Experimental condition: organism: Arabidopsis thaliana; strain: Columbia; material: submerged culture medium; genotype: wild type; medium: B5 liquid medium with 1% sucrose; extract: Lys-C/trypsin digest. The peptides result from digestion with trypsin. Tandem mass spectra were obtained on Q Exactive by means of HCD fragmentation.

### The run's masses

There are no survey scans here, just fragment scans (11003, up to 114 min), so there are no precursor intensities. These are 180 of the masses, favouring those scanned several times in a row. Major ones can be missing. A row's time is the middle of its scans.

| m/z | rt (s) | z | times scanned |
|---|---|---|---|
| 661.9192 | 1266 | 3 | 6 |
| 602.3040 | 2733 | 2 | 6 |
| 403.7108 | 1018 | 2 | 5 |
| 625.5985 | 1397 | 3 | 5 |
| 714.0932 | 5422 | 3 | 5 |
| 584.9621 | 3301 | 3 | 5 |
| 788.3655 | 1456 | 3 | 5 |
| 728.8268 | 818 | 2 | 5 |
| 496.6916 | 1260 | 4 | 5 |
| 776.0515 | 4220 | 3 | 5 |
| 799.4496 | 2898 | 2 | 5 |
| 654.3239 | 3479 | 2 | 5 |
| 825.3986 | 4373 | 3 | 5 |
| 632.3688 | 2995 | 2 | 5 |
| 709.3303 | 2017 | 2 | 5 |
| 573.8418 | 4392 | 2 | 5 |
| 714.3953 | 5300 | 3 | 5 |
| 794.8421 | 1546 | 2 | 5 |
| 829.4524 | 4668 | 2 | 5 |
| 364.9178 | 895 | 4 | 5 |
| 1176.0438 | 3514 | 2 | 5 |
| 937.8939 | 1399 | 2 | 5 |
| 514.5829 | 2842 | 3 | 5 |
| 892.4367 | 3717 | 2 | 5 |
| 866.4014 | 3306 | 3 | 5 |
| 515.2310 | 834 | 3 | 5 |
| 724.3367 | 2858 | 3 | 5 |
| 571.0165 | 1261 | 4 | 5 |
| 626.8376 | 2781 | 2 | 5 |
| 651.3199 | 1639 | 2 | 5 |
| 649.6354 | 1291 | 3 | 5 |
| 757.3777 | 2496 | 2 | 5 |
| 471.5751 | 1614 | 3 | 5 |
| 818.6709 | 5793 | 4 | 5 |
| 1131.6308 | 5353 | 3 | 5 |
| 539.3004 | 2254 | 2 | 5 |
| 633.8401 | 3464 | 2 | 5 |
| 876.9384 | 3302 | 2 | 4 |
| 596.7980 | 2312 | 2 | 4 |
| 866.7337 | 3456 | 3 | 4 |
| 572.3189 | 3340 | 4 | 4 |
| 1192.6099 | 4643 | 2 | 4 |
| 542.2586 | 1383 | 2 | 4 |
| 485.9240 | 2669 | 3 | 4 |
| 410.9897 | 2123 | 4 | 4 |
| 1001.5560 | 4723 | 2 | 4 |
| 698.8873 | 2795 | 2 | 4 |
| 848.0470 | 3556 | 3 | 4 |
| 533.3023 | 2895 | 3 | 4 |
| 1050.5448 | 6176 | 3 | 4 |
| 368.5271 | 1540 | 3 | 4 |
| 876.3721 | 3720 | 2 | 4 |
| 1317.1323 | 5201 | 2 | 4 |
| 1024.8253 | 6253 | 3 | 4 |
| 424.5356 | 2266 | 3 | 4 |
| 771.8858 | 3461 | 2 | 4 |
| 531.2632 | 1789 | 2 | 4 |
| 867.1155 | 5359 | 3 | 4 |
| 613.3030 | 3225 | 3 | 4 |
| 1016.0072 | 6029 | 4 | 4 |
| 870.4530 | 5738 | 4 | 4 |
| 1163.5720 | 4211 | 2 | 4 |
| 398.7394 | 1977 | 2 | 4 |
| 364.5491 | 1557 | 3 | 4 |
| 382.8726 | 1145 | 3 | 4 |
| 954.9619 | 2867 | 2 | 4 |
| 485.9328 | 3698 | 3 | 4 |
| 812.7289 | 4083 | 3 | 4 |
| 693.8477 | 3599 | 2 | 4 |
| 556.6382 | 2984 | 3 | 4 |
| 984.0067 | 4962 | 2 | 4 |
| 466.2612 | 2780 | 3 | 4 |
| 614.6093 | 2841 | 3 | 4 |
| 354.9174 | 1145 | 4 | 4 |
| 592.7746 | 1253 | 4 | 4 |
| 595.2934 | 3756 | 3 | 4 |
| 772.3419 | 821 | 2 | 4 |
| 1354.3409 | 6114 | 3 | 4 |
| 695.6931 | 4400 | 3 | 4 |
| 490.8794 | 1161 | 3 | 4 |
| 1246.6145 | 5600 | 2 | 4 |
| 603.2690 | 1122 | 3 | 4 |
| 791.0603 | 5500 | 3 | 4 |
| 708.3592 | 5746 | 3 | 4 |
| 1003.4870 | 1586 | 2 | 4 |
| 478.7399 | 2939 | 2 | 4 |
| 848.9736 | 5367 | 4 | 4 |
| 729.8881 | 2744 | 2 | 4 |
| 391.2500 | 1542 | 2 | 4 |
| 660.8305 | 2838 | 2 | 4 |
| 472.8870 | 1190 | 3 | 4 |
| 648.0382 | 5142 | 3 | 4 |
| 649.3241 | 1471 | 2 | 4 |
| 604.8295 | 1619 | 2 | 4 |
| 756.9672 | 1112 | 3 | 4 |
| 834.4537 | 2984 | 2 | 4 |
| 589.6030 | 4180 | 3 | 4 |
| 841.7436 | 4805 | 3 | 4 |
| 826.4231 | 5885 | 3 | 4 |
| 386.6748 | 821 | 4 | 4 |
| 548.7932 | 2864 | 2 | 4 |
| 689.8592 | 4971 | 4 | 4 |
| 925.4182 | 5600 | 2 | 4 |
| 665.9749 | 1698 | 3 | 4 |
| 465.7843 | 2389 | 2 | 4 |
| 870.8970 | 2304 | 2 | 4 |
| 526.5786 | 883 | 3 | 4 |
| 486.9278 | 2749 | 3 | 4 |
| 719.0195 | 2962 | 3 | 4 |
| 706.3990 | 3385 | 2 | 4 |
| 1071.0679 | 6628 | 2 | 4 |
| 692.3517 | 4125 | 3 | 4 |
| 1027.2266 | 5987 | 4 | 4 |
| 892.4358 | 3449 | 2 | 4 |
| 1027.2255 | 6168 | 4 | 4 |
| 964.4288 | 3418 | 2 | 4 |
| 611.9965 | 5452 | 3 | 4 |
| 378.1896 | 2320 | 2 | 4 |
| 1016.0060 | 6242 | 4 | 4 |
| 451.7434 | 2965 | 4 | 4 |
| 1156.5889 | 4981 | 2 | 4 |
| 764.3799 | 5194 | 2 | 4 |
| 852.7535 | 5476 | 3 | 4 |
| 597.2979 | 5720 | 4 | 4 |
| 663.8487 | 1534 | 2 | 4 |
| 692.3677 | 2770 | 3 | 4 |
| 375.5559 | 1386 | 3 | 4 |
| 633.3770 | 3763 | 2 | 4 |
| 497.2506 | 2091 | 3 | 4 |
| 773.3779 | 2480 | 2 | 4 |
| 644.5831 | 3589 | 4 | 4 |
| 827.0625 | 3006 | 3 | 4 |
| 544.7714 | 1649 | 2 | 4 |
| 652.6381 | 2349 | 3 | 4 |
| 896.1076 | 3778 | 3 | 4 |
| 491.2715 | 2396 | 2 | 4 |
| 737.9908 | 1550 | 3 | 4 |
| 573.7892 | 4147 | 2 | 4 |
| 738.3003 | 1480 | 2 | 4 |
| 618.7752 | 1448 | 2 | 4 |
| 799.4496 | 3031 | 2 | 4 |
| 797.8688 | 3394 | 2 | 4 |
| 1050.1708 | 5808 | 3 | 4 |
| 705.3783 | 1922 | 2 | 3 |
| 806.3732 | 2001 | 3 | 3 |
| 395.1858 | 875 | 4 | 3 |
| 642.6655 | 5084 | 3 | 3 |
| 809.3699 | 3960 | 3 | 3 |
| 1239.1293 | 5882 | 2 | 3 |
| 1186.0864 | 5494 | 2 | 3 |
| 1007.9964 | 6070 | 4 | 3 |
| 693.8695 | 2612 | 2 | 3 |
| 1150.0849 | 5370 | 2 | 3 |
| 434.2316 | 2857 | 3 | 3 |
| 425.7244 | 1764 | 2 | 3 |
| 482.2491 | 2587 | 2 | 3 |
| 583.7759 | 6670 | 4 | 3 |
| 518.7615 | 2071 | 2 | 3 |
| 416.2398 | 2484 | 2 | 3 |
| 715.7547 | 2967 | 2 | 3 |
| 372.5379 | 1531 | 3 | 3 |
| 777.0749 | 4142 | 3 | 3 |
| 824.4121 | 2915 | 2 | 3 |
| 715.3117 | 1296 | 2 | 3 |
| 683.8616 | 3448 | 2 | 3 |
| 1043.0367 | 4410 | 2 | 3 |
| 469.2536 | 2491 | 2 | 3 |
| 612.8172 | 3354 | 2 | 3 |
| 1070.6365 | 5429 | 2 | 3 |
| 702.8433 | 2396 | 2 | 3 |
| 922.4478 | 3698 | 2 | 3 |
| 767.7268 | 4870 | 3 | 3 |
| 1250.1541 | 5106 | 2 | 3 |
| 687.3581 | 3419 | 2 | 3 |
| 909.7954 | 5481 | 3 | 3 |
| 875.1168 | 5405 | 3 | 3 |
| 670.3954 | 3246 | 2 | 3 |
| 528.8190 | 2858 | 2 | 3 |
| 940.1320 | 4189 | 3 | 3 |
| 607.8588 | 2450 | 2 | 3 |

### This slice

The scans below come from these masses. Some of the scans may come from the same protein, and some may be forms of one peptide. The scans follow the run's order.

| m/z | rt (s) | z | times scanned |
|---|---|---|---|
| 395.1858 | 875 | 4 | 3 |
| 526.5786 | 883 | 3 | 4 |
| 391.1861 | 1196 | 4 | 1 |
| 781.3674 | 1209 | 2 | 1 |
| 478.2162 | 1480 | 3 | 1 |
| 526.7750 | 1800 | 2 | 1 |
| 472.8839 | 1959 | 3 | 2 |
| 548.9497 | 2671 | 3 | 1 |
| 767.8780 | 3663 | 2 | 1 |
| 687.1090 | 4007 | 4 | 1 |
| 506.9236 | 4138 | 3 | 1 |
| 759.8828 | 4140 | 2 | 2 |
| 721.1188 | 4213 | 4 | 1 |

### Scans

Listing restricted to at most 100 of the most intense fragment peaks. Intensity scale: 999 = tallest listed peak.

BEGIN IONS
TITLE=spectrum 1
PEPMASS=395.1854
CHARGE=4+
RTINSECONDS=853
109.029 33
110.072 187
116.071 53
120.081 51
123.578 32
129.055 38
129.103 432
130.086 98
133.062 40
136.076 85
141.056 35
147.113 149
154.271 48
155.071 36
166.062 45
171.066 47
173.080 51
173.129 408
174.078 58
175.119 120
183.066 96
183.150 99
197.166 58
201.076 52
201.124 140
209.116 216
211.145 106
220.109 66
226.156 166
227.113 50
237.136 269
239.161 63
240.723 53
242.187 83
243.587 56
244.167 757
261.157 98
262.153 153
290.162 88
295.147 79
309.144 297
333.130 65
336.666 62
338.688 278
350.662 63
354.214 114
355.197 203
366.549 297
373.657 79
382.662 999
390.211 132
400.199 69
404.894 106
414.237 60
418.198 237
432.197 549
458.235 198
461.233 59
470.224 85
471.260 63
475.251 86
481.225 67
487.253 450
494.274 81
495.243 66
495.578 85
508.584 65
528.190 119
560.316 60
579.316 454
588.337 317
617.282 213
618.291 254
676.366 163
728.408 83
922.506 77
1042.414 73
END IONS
Proposed peptide: VHDAGHM[Oxidation]VPMDQPK
Confidence: almost certain
From: Serine carboxypeptidase-like 48 (SCPL48, Q56WF8, Arabidopsis thaliana)
Marked peaks: Imm-H (110.07), y1-H2O (129.10), y1-NH3 (130.09), y1 (147.11), y2-H2O (226.16), b2 (237.14), y2 (244.17), b6++ (309.14), y3-H2O (354.21), y3-NH3 (355.20), b7-H2O++ (373.66), b7++ (382.66), b8++ (432.20), y4-NH3 (470.22), y8++ (481.23), y4 (487.25), b6 (617.28), y5 (618.29)

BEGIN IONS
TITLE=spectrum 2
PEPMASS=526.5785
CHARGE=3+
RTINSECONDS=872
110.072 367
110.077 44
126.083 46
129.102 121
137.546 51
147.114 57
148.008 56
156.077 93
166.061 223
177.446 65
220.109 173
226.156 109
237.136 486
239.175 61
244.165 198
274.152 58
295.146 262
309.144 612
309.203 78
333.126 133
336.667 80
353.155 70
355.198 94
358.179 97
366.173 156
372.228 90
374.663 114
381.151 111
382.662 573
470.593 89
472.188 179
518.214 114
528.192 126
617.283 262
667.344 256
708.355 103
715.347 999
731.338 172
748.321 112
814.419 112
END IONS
Same neutral mass as scan 1, in a different charge state and at about the same time. Recurring here: that scan's b2, b6, b6++, b7++, y1 and y2.
Proposed peptide: VHDAGHM[Oxidation]VPMDQPK
Confidence: highly likely
From: Serine carboxypeptidase-like 48 (SCPL48, Q56WF8, Arabidopsis thaliana)
Marked peaks: Imm-H (110.07), y1-H2O (129.10), y1 (147.11), y2-H2O (226.16), b2 (237.14), y2 (244.17), b6++ (309.14), y3-NH3 (355.20), y6++ (358.18), y3 (372.23), int. HDAG (381.15), b7++ (382.66), int. PMDQ (472.19), b6 (617.28), y6 (715.35), y7 (814.42)

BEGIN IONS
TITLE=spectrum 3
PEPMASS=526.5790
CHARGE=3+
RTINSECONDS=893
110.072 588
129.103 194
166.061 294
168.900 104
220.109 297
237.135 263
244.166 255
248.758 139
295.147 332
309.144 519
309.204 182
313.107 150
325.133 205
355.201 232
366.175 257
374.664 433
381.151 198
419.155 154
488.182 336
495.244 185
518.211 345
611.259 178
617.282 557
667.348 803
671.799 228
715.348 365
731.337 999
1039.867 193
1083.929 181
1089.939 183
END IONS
Same precursor as scan 2 and at about the same time. A modification may sit on another residue here, which would move the fragments between the two sites. The peaks in common include scan 2's b2, b6, b6++ and y2.
Proposed peptide: VHDAGHMVPM[Oxidation]DQPK
Confidence: highly likely
From: Serine carboxypeptidase-like 48 (SCPL48, Q56WF8, Arabidopsis thaliana)
Marked peaks: Imm-H (110.07), y1-H2O (129.10), b2 (237.14), y2 (244.17), b6++ (309.14), y3-NH3 (355.20), y6++ (366.18), b7++ (374.66), int. HDAG (381.15), int. PM[Oxidation]DQ (488.18), b6 (617.28), y6 (731.34)

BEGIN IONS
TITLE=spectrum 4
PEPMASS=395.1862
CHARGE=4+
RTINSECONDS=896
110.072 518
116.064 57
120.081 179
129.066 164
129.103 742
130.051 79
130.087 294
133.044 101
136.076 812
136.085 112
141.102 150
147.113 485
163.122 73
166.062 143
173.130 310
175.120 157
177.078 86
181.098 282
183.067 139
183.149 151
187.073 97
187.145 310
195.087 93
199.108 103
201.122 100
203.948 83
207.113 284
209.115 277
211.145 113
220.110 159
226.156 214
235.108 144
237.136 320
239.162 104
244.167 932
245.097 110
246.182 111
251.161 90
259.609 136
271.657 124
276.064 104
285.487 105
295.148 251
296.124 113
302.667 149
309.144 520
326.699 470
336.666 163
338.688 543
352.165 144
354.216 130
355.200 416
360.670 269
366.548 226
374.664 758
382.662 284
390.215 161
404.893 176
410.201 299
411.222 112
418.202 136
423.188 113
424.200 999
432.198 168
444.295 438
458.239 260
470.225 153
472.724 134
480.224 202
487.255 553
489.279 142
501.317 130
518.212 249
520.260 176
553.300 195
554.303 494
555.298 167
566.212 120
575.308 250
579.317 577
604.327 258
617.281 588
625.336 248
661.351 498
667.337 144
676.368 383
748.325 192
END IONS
The same neutral mass as scan 3, in a different charge state and at about the same time. The peaks in common include that scan's b2, b6, b6++, b7++ and y2.
Proposed peptide: VHDAGHMVPM[Oxidation]DQPK
Confidence: highly likely
From: Serine carboxypeptidase-like 48 (SCPL48, Q56WF8, Arabidopsis thaliana)
Marked peaks: Imm-H (110.07), y1-H2O (129.10), y1-NH3 (130.09), y1 (147.11), y2-H2O (226.16), b2 (237.14), y2 (244.17), b6++ (309.14), b3 (352.17), y3-H2O (354.22), y3-NH3 (355.20), b7++ (374.66), b8++ (424.20), y4-NH3 (470.23), b9++ (472.72), b5 (480.22), y4 (487.26), b6 (617.28), b7 (748.33)

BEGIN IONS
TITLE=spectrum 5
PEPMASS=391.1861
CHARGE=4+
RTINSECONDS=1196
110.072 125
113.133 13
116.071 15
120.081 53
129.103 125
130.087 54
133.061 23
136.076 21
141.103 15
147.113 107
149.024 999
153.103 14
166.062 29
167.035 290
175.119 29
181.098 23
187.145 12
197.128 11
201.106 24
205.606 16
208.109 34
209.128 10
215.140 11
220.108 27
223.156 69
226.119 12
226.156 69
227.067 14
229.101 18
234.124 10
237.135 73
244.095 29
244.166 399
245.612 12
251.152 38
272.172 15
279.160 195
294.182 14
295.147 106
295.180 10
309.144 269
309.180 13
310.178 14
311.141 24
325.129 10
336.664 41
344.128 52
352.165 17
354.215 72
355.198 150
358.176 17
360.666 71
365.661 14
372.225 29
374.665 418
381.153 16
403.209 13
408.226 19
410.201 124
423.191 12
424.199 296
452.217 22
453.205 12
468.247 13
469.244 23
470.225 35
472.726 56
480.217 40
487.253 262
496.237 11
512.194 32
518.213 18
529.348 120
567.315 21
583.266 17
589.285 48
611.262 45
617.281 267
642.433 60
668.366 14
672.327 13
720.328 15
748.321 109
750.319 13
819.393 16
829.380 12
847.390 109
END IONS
Relative to scan 1, the neutral mass is about 16.00 Da lighter. Shared peaks include that scan's b2, b6, b6++, y1, y2 and y4. Moved by the same mass, divided by the ion's charge: scan 1's b7++ to 374.67, b8++ to 424.20.
Proposed peptide: VHDAGHMVPMDQPK
Confidence: almost certain
From: Serine carboxypeptidase-like 48 (SCPL48, Q56WF8, Arabidopsis thaliana)
Marked peaks: Imm-H (110.07), y1-H2O (129.10), y1-NH3 (130.09), y1 (147.11), int. VP (197.13), int. PM-CO (201.11), int. QP (226.12), y2-H2O (226.16), int. PM (229.10), b2 (237.14), int. DQ (244.10), y2 (244.17), b6++ (309.14), int. PMD (344.13), b3 (352.17), y3-H2O (354.22), y3-NH3 (355.20), y6++ (358.18), b7-H2O++ (365.66), y3 (372.23), b7++ (374.67), int. HDAG (381.15), b8++ (424.20), y4-H2O (469.24), y4-NH3 (470.23), b9++ (472.73), b5 (480.22), y4 (487.25), a6 (589.29), b6 (617.28), a7 (720.33), b7 (748.32), a8 (819.39), b8-H2O (829.38), b8 (847.39)

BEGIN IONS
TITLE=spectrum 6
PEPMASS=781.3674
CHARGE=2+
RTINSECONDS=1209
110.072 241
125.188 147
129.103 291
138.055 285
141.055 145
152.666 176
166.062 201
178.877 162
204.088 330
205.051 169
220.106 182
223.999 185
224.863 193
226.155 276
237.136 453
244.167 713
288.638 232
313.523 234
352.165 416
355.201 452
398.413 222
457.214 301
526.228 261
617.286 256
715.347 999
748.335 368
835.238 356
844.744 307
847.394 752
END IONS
Same neutral mass as scan 5, at another charge and at about the same time. The peaks in common include scan 5's b2, b3, b6, b8 and y2.
Proposed peptide: VHDAGHMVPMDQPK
Confidence: highly likely
From: Serine carboxypeptidase-like 48 (SCPL48, Q56WF8, Arabidopsis thaliana)
Marked peaks: Imm-H (110.07), y1-H2O (129.10), y2-H2O (226.16), b2 (237.14), y2 (244.17), b3 (352.17), y3-NH3 (355.20), b6 (617.29), y6 (715.35), b8 (847.39)

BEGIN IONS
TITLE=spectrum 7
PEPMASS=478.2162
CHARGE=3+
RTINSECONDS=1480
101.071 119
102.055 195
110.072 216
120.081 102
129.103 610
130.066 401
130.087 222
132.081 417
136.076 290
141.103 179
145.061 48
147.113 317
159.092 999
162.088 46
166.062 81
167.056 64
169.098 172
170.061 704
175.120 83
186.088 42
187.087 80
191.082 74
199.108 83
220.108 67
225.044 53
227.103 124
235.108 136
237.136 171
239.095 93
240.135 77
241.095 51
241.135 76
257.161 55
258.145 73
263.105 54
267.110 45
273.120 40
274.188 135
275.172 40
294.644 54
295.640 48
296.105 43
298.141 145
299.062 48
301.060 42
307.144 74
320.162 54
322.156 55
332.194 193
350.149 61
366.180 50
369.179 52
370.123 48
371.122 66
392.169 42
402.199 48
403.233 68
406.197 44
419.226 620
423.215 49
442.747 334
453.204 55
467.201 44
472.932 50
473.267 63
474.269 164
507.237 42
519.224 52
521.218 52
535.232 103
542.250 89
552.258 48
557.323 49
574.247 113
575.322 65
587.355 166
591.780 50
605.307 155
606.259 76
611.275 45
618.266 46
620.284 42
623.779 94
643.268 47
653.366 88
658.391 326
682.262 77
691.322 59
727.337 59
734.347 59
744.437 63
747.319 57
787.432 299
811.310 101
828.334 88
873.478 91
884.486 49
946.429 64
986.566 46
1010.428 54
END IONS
Proposed peptide: WVHEM[Oxidation]EWSGQK
Confidence: almost certain
From: Serine carboxypeptidase-like 48 (SCPL48, Q56WF8, Arabidopsis thaliana)
Marked peaks: Imm-Q (101.07), Imm-E (102.06), Imm-H (110.07), y1-H2O (129.10), y1-NH3 (130.09), y1 (147.11), Imm-W (159.09), y2-H2O (257.16), y2-NH3 (258.15), int. SGQ (273.12), y2 (275.17), y5-NH3++ (294.64), y3 (332.19), b5++ (350.15), int. VHE (366.18), y4-NH3 (402.20), y4 (419.23), b3 (423.22), y9-CH4SO++ (542.25), b4 (552.26), y9++ (574.25), y10-CH4SO++ (591.78), y5 (605.31), y10++ (623.78), y6 (734.35), b6 (828.33), y8-CH4SO (946.43), y8 (1010.43)

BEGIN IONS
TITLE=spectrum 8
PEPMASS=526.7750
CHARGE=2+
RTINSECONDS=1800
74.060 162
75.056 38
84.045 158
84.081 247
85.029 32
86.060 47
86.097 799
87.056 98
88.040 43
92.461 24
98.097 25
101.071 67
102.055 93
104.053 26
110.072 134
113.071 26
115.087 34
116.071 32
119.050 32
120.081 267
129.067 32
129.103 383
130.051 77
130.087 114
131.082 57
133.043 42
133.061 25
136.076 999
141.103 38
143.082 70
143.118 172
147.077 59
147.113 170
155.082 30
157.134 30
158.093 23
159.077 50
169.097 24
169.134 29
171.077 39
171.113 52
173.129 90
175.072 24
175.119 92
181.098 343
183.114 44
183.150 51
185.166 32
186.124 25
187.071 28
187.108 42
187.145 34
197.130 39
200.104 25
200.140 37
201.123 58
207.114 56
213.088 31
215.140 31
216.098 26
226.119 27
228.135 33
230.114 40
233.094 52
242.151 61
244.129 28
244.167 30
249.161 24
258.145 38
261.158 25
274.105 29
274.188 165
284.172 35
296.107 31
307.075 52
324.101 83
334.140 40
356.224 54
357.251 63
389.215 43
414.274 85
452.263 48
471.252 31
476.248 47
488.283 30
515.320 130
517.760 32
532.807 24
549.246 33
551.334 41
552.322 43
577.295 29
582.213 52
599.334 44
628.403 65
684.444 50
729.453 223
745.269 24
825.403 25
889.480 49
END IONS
Proposed peptide: YC[Carbamidomethyl]TITGPLK
Confidence: almost certain
From: Nudix hydrolase 3 (NUDT3, Q8L831, Arabidopsis thaliana)
Marked peaks: Imm-T (74.06), Imm-K-NH3 (84.08), Imm-L/I (86.10), y1-H2O (129.10), y1-NH3 (130.09), Imm-C(cam) (133.04), Imm-Y (136.08), y1 (147.11), y5-H2O++ (249.16), a2 (296.11), b2 (324.10), y7-H2O++ (356.22), y3 (357.25), y4 (414.27), y5 (515.32), y6 (628.40), y7 (729.45), y8 (889.48)

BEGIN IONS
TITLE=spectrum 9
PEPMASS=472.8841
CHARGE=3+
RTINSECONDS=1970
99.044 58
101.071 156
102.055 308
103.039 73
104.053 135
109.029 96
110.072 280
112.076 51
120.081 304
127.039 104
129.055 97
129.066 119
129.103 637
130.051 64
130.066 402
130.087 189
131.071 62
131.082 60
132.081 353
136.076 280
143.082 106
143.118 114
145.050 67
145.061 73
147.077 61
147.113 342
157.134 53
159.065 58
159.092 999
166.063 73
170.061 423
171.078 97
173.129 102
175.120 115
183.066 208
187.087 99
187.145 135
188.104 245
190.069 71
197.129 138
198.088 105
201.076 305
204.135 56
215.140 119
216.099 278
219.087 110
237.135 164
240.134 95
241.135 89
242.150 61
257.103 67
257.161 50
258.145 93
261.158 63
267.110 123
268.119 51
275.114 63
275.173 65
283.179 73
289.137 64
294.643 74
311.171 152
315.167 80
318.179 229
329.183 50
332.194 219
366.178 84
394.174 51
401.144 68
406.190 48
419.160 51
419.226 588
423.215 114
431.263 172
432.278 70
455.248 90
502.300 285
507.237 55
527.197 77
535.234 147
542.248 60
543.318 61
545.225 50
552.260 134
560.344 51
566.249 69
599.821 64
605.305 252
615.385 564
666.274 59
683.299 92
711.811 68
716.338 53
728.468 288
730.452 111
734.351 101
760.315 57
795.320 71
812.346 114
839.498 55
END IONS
Compared with scan 7, the neutral mass is about 16.00 Da lighter. Recurring here: scan 7's b3, b4, y1, y2, y3, y4, y5 and y6. Shifted by that mass, divided by the ion's charge: that scan's b6 to 812.35, y9++ to 566.25.
Proposed peptide: WVHEMEWSGQK
Confidence: almost certain
From: Serine carboxypeptidase-like 48 (SCPL48, Q56WF8, Arabidopsis thaliana)
Marked peaks: Imm-Q (101.07), Imm-E (102.06), Imm-M (104.05), Imm-H (110.07), y1-H2O (129.10), y1-NH3 (130.09), y1 (147.11), Imm-W (159.09), y2-H2O (257.16), y2-NH3 (258.15), y2 (275.17), y5-NH3++ (294.64), y3-NH3 (315.17), y3 (332.19), int. VHE (366.18), y4 (419.23), b3 (423.22), int. HEME (527.20), b4 (552.26), y9++ (566.25), y5 (605.31), b5 (683.30), y6-H2O (716.34), y6 (734.35), b6 (812.35)

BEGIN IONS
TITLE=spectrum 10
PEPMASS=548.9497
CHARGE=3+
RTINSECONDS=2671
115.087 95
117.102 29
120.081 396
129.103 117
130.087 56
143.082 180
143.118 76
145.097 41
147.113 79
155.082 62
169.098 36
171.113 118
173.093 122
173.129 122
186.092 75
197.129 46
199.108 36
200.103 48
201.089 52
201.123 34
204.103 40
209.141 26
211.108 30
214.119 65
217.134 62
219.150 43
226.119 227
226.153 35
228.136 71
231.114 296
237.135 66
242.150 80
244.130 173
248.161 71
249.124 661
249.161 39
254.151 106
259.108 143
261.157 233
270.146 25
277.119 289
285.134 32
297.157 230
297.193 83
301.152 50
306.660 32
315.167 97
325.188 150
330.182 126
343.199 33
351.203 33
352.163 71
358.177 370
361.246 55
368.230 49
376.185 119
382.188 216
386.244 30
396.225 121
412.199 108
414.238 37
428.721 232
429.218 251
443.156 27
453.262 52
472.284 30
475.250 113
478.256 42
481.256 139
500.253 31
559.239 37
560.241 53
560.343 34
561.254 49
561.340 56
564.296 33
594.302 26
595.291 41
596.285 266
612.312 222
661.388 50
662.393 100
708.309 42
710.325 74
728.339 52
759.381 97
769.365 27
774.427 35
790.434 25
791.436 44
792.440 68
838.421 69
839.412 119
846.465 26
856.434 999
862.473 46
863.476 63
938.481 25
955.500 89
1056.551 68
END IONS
Proposed peptide: EFVAAATVPFHVDNK
Confidence: almost certain
From: Serine carboxypeptidase-like 48 (SCPL48, Q56WF8, Arabidopsis thaliana)
Marked peaks: int. AA-CO (115.09), Imm-F (120.08), y1-H2O (129.10), y1-NH3 (130.09), int. AA (143.08), int. VA-CO (143.12), int. AT-CO (145.10), y1 (147.11), int. AT-H2O (155.08), int. VA (171.11), int. AT (173.09), int. TV-CO (173.13), int. VP (197.13), int. TV (201.12), int. HV-CO (209.14), int. AAA (214.12), int. HV (237.14), int. VAA (242.15), y2-NH3 (244.13), a2 (249.12), b2-H2O (259.11), y2 (261.16), b2 (277.12), int. FH (285.13), y5++ (306.66), int. AAAT (315.17), int. AATV (343.20), int. HVD (352.16), b3-H2O (358.18), b3 (376.19), int. PFH (382.19), y7++ (428.72), b4-H2O (429.22), y4 (475.25), y8++ (478.26), int. VPFH (481.26), b5-H2O (500.25), y10++ (564.30), y5-H2O (594.30), y5-NH3 (595.29), int. PFHVD (596.29), y5 (612.31), int. PFHVDN (710.33), y6 (759.38), y7-H2O (838.42), y7-NH3 (839.41), y7 (856.43), y8-NH3 (938.48), y8 (955.50), y9 (1056.55)

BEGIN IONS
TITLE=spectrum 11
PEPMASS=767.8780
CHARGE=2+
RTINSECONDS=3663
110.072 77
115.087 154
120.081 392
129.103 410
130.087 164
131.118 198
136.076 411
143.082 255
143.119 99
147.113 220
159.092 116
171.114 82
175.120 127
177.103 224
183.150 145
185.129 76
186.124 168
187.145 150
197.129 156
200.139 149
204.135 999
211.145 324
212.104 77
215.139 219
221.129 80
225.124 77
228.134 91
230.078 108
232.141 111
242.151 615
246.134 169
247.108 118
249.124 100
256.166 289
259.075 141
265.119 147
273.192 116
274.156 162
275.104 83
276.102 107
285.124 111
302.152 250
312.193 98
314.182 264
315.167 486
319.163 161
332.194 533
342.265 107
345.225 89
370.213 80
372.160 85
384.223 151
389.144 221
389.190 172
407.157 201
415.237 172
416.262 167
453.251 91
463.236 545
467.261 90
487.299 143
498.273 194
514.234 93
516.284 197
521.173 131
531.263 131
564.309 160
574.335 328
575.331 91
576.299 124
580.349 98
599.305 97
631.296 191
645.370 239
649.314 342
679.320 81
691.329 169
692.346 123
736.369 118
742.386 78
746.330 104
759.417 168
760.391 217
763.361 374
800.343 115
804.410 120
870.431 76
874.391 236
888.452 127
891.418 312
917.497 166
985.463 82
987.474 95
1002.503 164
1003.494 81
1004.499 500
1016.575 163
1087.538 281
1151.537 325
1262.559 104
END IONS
Proposed peptide: AALQM[Oxidation]LQNWMQGK
Confidence: almost certain
From: Serine carboxypeptidase-like 48 (SCPL48, Q56WF8, Arabidopsis thaliana)
Marked peaks: a2 (115.09), y1-H2O (129.10), y1-NH3 (130.09), b2 (143.08), y1 (147.11), Imm-W (159.09), y2-H2O (186.12), y2 (204.14), b3 (256.17), y3-H2O (314.18), y3-NH3 (315.17), y3 (332.19), b4 (384.22), y4 (463.24), b5-CH4SO (467.26), b5-NH3 (514.23), b5 (531.26), b6-CH4SO (580.35), y5 (649.31), y6-NH3 (746.33), y6 (763.36), y7-NH3 (874.39), y7 (891.42), y8-NH3 (987.47), y8 (1004.50), y9-CH4SO (1087.54), y9 (1151.54), y10-NH3 (1262.56)

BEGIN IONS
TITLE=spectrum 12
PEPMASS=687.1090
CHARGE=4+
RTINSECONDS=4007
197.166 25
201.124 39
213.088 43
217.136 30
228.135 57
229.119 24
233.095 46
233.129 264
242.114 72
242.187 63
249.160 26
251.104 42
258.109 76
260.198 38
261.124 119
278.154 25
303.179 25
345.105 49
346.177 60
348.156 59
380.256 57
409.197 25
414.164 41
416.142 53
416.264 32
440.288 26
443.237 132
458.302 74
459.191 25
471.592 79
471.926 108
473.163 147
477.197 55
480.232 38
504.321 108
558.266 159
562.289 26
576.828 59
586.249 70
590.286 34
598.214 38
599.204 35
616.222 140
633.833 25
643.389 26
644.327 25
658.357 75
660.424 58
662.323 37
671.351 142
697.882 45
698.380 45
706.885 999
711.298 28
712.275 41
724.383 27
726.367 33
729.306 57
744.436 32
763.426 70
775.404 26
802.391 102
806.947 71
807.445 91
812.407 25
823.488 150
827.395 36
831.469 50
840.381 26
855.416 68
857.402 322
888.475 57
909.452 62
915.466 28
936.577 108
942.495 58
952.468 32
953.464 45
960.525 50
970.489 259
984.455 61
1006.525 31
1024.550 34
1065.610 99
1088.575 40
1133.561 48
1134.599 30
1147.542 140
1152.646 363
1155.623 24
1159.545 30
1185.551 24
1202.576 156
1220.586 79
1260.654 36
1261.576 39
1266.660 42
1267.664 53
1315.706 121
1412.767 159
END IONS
Proposed peptide: KLPDSNSDLYSIPYSEIYRPFLK
Confidence: almost certain
From: Nudix hydrolase 3 (NUDT3, Q8L831, Arabidopsis thaliana)
Marked peaks: int. SI (201.12), int. PD (213.09), int. DL (229.12), int. YS-H2O (233.10), int. PY-CO (233.13), b2 (242.19), int. YS (251.10), y2 (260.20), int. PY (261.12), int. PYS (348.16), int. PDSN (414.16), y11+++ (471.59), y11+++ iso1 (471.93), int. PYSE (477.20), y4 (504.32), y9++ (576.83), int. PYSEI (590.29), int. PDSNSD (616.22), y5-NH3 (643.39), y10++ (658.36), y5 (660.42), y11-H2O++ (697.88), y11-NH3++ (698.38), y11++ (706.89), y12++ (763.43), y13++ (806.95), y13++ iso1 (807.45), y6 (823.49), b8-NH3 (840.38), b8 (857.40), y14++ (888.48), y7 (936.58), a9 (942.50), b9-H2O (952.47), b9-NH3 (953.46), b9 (970.49), y8 (1065.61), b10 (1133.56), y9 (1152.65), b11-H2O (1202.58), b11 (1220.59), y10 (1315.71), y11 (1412.77)
Probable second peptide in the scan: INYEEFVAMMK (2+), giving b2 (228.14), y2 (278.15), y3 (409.20), y4 (480.23), y6 (726.37), y7 (855.42), y8 (984.46)

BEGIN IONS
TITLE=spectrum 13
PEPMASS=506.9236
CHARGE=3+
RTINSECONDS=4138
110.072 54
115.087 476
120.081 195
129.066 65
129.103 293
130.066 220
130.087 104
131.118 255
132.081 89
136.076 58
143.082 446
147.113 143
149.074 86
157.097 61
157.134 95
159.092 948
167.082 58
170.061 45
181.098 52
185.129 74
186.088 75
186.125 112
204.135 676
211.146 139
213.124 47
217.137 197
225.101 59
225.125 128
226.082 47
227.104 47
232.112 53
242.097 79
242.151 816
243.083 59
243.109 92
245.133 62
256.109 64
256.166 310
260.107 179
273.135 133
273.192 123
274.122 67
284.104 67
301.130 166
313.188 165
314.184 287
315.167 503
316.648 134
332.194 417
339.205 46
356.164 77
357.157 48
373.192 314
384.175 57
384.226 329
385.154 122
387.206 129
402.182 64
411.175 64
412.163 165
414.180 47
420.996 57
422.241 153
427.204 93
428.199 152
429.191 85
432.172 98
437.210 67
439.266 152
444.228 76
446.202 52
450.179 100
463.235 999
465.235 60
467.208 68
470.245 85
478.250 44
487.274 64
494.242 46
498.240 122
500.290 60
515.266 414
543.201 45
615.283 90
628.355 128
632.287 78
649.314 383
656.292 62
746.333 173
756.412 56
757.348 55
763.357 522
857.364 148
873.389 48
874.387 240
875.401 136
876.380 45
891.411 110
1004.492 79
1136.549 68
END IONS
Against scan 11, this peptide measures about 15.99 Da lighter. Recurring here: scan 11's y1, y2, y3, y4, y5, y6, y7 and y8. Shifted by that mass: scan 11's b5 to 515.27.
Proposed peptide: AALQMLQNWMQGK
Confidence: almost certain
From: Serine carboxypeptidase-like 48 (SCPL48, Q56WF8, Arabidopsis thaliana)
Marked peaks: a2 (115.09), y1-H2O (129.10), y1-NH3 (130.09), b2 (143.08), y1 (147.11), int. AL-CO (157.13), Imm-W (159.09), int. AL (185.13), int. QG (186.09), y2-H2O (186.13), y2 (204.14), int. ML-CO (217.14), int. QM-CO (232.11), int. LQ (242.15), int. QN (243.11), int. ML (245.13), b3 (256.17), int. QM (260.11), int. NW-CO (273.14), int. NW (301.13), int. ALQ (313.19), y3-H2O (314.18), y3-NH3 (315.17), y5-NH3++ (316.65), y3 (332.19), int. LQM (373.19), b4 (384.23), int. QNW (429.19), int. NWM (432.17), int. ALQM (444.23), y4 (463.24), a5 (487.27), y8-NH3++ (494.24), b5-NH3 (498.24), b5 (515.27), b6 (628.36), y5-NH3 (632.29), y5 (649.31), y6-NH3 (746.33), b7 (756.41), y6 (763.36), y7-NH3 (874.39), y7 (891.41), y8 (1004.49)

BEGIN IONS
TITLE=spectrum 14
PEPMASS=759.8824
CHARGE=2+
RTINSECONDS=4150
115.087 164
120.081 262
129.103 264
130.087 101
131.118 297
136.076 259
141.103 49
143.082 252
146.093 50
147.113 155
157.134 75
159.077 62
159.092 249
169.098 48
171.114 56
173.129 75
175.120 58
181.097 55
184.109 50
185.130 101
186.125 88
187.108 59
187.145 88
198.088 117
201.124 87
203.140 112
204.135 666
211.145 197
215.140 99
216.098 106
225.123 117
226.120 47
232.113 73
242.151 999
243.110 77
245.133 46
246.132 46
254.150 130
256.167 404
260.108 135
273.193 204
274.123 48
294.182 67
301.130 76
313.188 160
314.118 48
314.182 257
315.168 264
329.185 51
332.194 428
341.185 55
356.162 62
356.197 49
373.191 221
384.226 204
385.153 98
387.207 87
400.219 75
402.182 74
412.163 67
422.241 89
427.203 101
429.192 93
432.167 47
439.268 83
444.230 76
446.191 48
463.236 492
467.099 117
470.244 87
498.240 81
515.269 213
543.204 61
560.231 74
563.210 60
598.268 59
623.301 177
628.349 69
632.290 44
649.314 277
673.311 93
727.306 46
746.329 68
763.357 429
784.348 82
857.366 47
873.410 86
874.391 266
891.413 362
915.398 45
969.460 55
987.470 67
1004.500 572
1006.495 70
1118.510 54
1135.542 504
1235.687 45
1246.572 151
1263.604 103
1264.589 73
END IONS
Same neutral mass as scan 13, at another charge and at about the same time. Shared peaks include that scan's y1, y2, y3, y4, y5, y6, y7 and y8.
Proposed peptide: AALQMLQNWMQGK
Confidence: almost certain
From: Serine carboxypeptidase-like 48 (SCPL48, Q56WF8, Arabidopsis thaliana)
Marked peaks: a2 (115.09), y1-H2O (129.10), y1-NH3 (130.09), b2 (143.08), y1 (147.11), int. AL-CO (157.13), Imm-W (159.09), int. AL (185.13), y2-H2O (186.13), y2-NH3 (187.11), y2 (204.14), int. QM-CO (232.11), int. LQ (242.15), int. QN (243.11), int. ML (245.13), b3 (256.17), int. QM (260.11), int. NW (301.13), int. ALQ (313.19), y3-H2O (314.18), y3-NH3 (315.17), y3 (332.19), int. LQM (373.19), b4 (384.23), int. QNW (429.19), int. ALQM (444.23), int. WMQ (446.19), y4 (463.24), b5-NH3 (498.24), b5 (515.27), int. QNWM (560.23), b6 (628.35), y5 (649.31), y6-NH3 (746.33), y6 (763.36), y7-NH3 (874.39), y7 (891.41), y8-NH3 (987.47), y8 (1004.50), y9-NH3 (1118.51), y9 (1135.54), y10-NH3 (1246.57), y10 (1263.60)

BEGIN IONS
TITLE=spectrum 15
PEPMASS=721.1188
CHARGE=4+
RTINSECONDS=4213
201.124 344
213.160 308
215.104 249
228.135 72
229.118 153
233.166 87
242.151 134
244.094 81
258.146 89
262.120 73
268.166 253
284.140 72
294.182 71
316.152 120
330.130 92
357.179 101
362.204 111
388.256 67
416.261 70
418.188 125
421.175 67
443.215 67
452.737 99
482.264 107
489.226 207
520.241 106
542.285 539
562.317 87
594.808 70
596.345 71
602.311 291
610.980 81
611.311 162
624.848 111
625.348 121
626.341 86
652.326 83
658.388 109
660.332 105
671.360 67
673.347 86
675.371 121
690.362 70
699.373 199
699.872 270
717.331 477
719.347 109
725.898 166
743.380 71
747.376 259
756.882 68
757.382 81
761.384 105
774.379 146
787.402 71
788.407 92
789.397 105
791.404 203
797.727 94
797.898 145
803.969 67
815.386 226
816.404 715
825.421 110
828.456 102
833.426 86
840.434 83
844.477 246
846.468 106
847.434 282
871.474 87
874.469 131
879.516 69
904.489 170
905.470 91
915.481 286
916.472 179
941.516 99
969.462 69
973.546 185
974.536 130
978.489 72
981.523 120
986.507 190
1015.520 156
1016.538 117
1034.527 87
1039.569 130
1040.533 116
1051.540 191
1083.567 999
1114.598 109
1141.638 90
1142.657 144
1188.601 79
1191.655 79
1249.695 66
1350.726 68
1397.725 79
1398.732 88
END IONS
Proposed peptide: RYADRLEPYITDTVHFINDSISQK
Confidence: highly likely
From: Adenylosuccinate synthetase, chloroplastic (PURA, Q96529, Arabidopsis thaliana)
Marked peaks: y2-NH3 (258.15), y3 (362.20), b7++ (452.74), y5 (562.32), y10++ (594.81), b15+++ (610.98), b15+++ iso1 (611.31), y6-NH3 (660.33), y13-H2O++ (743.38), b12++ (747.38), b13-NH3++ (789.40), y7 (791.40), b13++ (797.90), b14++ (847.43), y8 (904.49), y9-NH3 (1034.53), y9 (1051.54), y10 (1188.60)

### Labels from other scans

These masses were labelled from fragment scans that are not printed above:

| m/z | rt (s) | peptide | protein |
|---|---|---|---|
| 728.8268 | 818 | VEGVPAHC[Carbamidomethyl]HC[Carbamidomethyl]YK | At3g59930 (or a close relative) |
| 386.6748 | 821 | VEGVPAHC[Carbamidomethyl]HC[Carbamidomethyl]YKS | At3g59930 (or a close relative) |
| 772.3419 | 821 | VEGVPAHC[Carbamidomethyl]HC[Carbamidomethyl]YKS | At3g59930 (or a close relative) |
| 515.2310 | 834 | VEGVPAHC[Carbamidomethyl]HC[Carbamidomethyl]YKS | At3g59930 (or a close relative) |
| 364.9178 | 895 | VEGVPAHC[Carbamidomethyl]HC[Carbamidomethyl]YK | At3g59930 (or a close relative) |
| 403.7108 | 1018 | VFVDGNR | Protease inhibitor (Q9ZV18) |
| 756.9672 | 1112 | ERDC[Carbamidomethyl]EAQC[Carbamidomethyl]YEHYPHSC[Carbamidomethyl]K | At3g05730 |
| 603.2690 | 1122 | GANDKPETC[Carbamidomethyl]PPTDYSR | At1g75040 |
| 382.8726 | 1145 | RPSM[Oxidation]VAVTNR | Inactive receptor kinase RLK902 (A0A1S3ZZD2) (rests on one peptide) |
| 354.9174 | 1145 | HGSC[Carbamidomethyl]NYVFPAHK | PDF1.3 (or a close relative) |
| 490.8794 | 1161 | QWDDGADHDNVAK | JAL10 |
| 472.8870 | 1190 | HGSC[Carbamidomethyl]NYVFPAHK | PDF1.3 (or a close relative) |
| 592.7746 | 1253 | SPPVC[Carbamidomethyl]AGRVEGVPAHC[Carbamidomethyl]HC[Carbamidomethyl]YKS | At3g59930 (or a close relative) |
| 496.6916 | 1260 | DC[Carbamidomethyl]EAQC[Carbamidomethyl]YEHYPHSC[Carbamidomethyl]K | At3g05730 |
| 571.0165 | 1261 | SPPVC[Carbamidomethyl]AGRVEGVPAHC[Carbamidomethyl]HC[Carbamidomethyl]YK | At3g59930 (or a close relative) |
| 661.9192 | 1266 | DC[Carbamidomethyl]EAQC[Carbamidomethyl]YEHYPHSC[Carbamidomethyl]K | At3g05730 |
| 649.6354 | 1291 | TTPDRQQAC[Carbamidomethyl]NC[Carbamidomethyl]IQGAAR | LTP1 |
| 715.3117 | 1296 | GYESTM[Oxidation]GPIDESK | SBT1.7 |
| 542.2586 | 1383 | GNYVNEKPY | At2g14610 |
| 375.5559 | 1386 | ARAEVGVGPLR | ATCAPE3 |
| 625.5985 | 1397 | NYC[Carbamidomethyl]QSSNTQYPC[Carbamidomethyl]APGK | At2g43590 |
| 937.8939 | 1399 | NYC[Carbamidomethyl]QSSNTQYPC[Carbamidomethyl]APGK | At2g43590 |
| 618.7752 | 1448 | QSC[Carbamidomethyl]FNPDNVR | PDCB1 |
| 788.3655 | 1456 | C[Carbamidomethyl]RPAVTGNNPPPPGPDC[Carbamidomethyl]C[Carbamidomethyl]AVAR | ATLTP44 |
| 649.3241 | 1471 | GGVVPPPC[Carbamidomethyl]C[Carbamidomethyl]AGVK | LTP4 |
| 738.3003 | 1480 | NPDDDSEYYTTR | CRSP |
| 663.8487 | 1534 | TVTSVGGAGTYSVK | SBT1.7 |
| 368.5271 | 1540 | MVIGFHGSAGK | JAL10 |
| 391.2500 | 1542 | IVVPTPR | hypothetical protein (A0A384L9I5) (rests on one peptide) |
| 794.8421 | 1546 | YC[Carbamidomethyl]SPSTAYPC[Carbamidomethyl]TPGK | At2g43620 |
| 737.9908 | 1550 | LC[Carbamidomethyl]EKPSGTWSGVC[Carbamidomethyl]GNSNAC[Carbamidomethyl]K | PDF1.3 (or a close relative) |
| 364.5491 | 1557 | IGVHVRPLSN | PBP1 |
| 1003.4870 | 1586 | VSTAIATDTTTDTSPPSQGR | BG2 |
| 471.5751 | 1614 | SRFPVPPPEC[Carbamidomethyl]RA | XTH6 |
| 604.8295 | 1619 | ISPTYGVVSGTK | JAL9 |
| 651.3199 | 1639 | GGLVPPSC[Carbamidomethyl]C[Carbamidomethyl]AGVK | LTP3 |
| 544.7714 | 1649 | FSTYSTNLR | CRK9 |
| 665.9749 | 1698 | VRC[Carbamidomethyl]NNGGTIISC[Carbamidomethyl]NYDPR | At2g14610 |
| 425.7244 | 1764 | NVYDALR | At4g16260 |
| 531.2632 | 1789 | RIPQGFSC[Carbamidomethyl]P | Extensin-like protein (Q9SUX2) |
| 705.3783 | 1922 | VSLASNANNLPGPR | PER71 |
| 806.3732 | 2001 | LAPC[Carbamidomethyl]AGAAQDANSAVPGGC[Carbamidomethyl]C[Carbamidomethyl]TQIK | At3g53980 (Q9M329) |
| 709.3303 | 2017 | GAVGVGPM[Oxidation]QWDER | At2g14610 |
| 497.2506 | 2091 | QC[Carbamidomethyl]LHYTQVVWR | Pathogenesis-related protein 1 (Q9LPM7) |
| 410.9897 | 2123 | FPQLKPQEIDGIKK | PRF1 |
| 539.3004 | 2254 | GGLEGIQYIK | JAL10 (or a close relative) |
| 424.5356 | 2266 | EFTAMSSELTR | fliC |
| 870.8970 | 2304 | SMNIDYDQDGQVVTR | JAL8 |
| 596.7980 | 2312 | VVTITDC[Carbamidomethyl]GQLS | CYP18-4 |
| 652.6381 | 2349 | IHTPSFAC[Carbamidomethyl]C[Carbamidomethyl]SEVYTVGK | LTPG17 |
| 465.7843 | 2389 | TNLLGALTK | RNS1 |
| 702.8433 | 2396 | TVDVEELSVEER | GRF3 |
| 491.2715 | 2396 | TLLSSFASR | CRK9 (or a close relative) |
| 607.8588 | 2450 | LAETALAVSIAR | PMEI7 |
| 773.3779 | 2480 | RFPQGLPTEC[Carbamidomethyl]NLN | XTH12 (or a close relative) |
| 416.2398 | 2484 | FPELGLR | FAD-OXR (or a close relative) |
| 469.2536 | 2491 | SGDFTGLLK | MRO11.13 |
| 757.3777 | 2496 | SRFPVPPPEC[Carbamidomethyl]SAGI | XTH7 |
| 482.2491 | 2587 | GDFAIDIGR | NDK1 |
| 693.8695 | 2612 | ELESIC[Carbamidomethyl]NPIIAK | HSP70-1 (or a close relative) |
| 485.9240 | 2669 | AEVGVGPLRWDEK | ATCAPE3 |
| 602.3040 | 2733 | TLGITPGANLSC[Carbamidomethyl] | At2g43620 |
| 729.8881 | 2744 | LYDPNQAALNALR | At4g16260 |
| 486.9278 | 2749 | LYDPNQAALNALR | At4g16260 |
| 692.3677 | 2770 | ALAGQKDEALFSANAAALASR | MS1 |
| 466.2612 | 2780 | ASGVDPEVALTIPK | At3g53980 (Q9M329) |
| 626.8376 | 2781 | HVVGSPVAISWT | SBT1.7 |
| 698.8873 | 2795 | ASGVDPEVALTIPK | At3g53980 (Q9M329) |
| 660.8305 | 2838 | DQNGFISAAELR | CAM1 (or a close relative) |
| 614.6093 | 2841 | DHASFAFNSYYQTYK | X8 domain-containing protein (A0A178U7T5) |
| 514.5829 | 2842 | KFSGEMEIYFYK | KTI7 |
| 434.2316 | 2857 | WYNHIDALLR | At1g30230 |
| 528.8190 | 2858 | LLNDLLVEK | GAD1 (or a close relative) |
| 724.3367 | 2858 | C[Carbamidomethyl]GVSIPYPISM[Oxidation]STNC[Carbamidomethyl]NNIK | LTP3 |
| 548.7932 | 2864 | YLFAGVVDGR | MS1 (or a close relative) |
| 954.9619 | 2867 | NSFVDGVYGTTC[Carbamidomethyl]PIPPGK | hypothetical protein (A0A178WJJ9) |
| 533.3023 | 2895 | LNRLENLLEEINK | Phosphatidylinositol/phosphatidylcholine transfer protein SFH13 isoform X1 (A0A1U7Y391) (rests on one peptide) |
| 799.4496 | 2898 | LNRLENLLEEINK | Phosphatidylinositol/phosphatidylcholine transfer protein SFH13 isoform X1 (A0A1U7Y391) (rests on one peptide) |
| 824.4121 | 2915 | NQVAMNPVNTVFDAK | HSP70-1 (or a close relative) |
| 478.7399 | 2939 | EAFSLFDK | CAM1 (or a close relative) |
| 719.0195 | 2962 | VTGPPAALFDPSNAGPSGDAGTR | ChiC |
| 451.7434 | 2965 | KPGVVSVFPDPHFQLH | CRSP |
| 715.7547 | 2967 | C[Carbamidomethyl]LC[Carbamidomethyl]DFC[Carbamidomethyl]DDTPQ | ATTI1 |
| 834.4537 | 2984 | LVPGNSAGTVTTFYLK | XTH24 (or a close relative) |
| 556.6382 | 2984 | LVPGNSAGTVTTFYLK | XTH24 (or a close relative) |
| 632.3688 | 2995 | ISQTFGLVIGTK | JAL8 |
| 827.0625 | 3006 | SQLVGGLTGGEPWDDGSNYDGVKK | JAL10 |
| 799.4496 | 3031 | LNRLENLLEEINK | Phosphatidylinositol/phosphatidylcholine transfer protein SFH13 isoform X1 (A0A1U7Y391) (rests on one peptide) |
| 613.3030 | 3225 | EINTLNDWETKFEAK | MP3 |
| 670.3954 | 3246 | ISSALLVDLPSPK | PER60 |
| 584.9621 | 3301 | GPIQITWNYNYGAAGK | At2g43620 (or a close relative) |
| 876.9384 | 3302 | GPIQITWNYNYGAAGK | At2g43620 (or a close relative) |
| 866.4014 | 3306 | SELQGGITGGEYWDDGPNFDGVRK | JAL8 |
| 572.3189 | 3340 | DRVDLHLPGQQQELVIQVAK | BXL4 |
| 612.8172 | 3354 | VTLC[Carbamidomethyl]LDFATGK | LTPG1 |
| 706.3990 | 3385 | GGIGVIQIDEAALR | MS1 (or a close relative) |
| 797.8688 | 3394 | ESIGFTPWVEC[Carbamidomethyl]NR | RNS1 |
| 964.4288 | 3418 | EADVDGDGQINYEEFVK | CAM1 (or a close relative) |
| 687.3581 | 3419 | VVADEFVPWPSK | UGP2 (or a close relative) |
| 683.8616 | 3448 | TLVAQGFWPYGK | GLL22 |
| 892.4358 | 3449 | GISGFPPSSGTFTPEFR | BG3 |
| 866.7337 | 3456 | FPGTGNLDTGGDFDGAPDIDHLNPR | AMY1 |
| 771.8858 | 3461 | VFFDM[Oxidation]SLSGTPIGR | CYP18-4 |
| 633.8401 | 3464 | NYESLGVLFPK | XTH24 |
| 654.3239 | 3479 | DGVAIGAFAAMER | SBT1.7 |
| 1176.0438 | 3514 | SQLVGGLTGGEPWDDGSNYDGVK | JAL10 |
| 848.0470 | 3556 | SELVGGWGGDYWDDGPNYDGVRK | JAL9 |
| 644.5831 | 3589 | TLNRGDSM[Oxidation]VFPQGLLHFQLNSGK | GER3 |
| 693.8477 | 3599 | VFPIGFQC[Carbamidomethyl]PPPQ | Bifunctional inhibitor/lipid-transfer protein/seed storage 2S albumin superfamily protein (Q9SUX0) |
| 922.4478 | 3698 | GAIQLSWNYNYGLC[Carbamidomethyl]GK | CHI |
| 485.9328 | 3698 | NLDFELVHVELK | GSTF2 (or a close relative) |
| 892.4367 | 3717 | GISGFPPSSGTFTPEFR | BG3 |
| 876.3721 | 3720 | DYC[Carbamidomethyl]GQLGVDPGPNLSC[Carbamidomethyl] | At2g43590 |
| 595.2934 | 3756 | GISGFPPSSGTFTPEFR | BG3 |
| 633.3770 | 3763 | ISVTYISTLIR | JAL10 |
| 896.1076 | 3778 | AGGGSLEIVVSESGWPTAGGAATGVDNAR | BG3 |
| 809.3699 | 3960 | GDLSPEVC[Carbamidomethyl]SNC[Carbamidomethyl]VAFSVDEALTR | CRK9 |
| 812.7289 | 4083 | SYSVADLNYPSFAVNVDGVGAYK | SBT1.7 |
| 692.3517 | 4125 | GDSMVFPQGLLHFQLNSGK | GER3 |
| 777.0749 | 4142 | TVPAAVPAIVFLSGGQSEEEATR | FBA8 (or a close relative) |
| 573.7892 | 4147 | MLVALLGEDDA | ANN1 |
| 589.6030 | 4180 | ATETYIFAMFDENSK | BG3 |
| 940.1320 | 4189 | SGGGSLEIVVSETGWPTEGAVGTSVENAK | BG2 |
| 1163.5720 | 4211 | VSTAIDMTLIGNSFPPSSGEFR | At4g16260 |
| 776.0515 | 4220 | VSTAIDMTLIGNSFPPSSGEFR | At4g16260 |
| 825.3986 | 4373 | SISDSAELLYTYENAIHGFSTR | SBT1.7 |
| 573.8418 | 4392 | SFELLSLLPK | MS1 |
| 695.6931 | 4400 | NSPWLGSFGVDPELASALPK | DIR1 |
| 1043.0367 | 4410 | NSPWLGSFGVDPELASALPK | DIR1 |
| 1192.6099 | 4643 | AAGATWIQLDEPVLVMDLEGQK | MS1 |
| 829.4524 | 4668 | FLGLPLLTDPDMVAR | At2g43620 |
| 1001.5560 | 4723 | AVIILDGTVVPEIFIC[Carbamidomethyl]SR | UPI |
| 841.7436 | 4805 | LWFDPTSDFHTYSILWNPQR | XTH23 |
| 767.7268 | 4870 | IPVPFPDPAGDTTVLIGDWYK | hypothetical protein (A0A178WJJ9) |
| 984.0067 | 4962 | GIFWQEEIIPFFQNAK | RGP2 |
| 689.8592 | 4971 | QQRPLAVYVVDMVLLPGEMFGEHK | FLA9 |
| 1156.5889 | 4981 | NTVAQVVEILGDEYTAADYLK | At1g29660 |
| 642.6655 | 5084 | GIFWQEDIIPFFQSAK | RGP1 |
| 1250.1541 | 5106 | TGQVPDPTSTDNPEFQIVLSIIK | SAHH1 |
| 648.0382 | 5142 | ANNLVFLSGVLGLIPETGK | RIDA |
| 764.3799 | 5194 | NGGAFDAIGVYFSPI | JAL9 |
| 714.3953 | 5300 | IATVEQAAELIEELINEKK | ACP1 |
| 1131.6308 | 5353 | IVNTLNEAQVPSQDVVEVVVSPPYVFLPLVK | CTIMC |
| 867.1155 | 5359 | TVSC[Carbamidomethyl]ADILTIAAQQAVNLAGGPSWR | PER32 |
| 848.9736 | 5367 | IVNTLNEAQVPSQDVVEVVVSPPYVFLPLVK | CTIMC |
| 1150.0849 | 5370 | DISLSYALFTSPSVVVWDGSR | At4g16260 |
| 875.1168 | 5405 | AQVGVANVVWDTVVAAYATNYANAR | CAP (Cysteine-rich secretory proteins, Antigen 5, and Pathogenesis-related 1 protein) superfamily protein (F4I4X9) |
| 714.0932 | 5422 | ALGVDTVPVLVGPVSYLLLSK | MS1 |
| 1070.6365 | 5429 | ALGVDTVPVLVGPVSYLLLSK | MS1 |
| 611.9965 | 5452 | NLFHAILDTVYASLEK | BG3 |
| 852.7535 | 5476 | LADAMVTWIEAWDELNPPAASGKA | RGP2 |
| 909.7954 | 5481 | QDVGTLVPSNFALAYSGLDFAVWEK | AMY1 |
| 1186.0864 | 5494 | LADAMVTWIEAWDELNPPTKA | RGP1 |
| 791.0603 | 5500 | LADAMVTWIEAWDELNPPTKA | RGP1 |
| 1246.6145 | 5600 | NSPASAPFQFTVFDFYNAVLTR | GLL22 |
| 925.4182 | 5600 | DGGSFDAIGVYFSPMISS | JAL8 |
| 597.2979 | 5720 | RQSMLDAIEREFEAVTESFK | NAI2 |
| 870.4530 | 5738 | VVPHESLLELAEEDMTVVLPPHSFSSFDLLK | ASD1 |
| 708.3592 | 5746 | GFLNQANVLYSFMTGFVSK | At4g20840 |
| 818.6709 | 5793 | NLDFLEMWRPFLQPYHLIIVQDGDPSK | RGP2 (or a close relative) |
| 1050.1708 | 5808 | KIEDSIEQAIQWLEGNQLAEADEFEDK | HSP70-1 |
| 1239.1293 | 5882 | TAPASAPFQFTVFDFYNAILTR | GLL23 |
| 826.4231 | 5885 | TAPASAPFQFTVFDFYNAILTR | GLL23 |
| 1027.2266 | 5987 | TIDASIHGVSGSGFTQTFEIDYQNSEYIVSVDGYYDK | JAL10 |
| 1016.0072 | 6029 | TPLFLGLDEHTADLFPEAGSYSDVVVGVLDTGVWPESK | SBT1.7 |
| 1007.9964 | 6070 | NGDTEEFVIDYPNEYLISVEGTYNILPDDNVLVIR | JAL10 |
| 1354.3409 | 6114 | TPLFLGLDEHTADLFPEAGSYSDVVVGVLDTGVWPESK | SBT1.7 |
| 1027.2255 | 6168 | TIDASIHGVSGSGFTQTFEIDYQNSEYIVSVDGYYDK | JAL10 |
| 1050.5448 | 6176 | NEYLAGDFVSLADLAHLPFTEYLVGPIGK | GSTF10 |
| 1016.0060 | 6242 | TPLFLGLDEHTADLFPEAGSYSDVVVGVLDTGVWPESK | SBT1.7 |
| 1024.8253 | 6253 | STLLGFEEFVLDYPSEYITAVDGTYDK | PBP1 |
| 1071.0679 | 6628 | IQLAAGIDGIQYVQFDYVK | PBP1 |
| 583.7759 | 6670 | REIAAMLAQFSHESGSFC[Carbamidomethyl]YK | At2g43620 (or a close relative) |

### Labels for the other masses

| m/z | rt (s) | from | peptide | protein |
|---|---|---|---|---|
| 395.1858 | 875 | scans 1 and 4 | VHDAGHM[Oxidation]VPMDQPK | SCPL48 |
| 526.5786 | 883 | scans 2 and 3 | VHDAGHM[Oxidation]VPMDQPK | SCPL48 |
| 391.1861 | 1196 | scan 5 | VHDAGHMVPMDQPK | SCPL48 |
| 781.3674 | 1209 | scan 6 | VHDAGHMVPMDQPK | SCPL48 |
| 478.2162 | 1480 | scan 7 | WVHEM[Oxidation]EWSGQK | SCPL48 |
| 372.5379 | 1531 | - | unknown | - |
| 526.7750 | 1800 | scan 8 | YC[Carbamidomethyl]TITGPLK | NUDT3 |
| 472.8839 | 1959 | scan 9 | WVHEMEWSGQK | SCPL48 |
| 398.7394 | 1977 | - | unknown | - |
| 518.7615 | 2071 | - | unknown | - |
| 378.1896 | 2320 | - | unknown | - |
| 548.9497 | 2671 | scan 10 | EFVAAATVPFHVDNK | SCPL48 |
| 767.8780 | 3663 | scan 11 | AALQM[Oxidation]LQNWMQGK | SCPL48 |
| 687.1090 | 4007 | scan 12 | KLPDSNSDLYSIPYSEIYRPFLK | NUDT3 |
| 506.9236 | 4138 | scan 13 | AALQMLQNWMQGK | SCPL48 |
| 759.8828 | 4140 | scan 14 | AALQMLQNWMQGK | SCPL48 |
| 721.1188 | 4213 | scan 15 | RYADRLEPYITDTVHFINDSISQK | PURA |
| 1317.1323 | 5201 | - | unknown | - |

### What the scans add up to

- Scans 1, 2, 3, 4, 5, 6, 7, 9, 10, 11, 13 and 14: 4 peptides of Serine carboxypeptidase-like 48 (SCPL48, Q56WF8, Arabidopsis thaliana). These scans cover residues 432-457 and 473-499 of its 510 residues.
- Scans 8 and 12: 2 peptides of Nudix hydrolase 3 (NUDT3, Q8L831, Arabidopsis thaliana). These scans cover residues 378-400 and 737-745 of its 772 residues.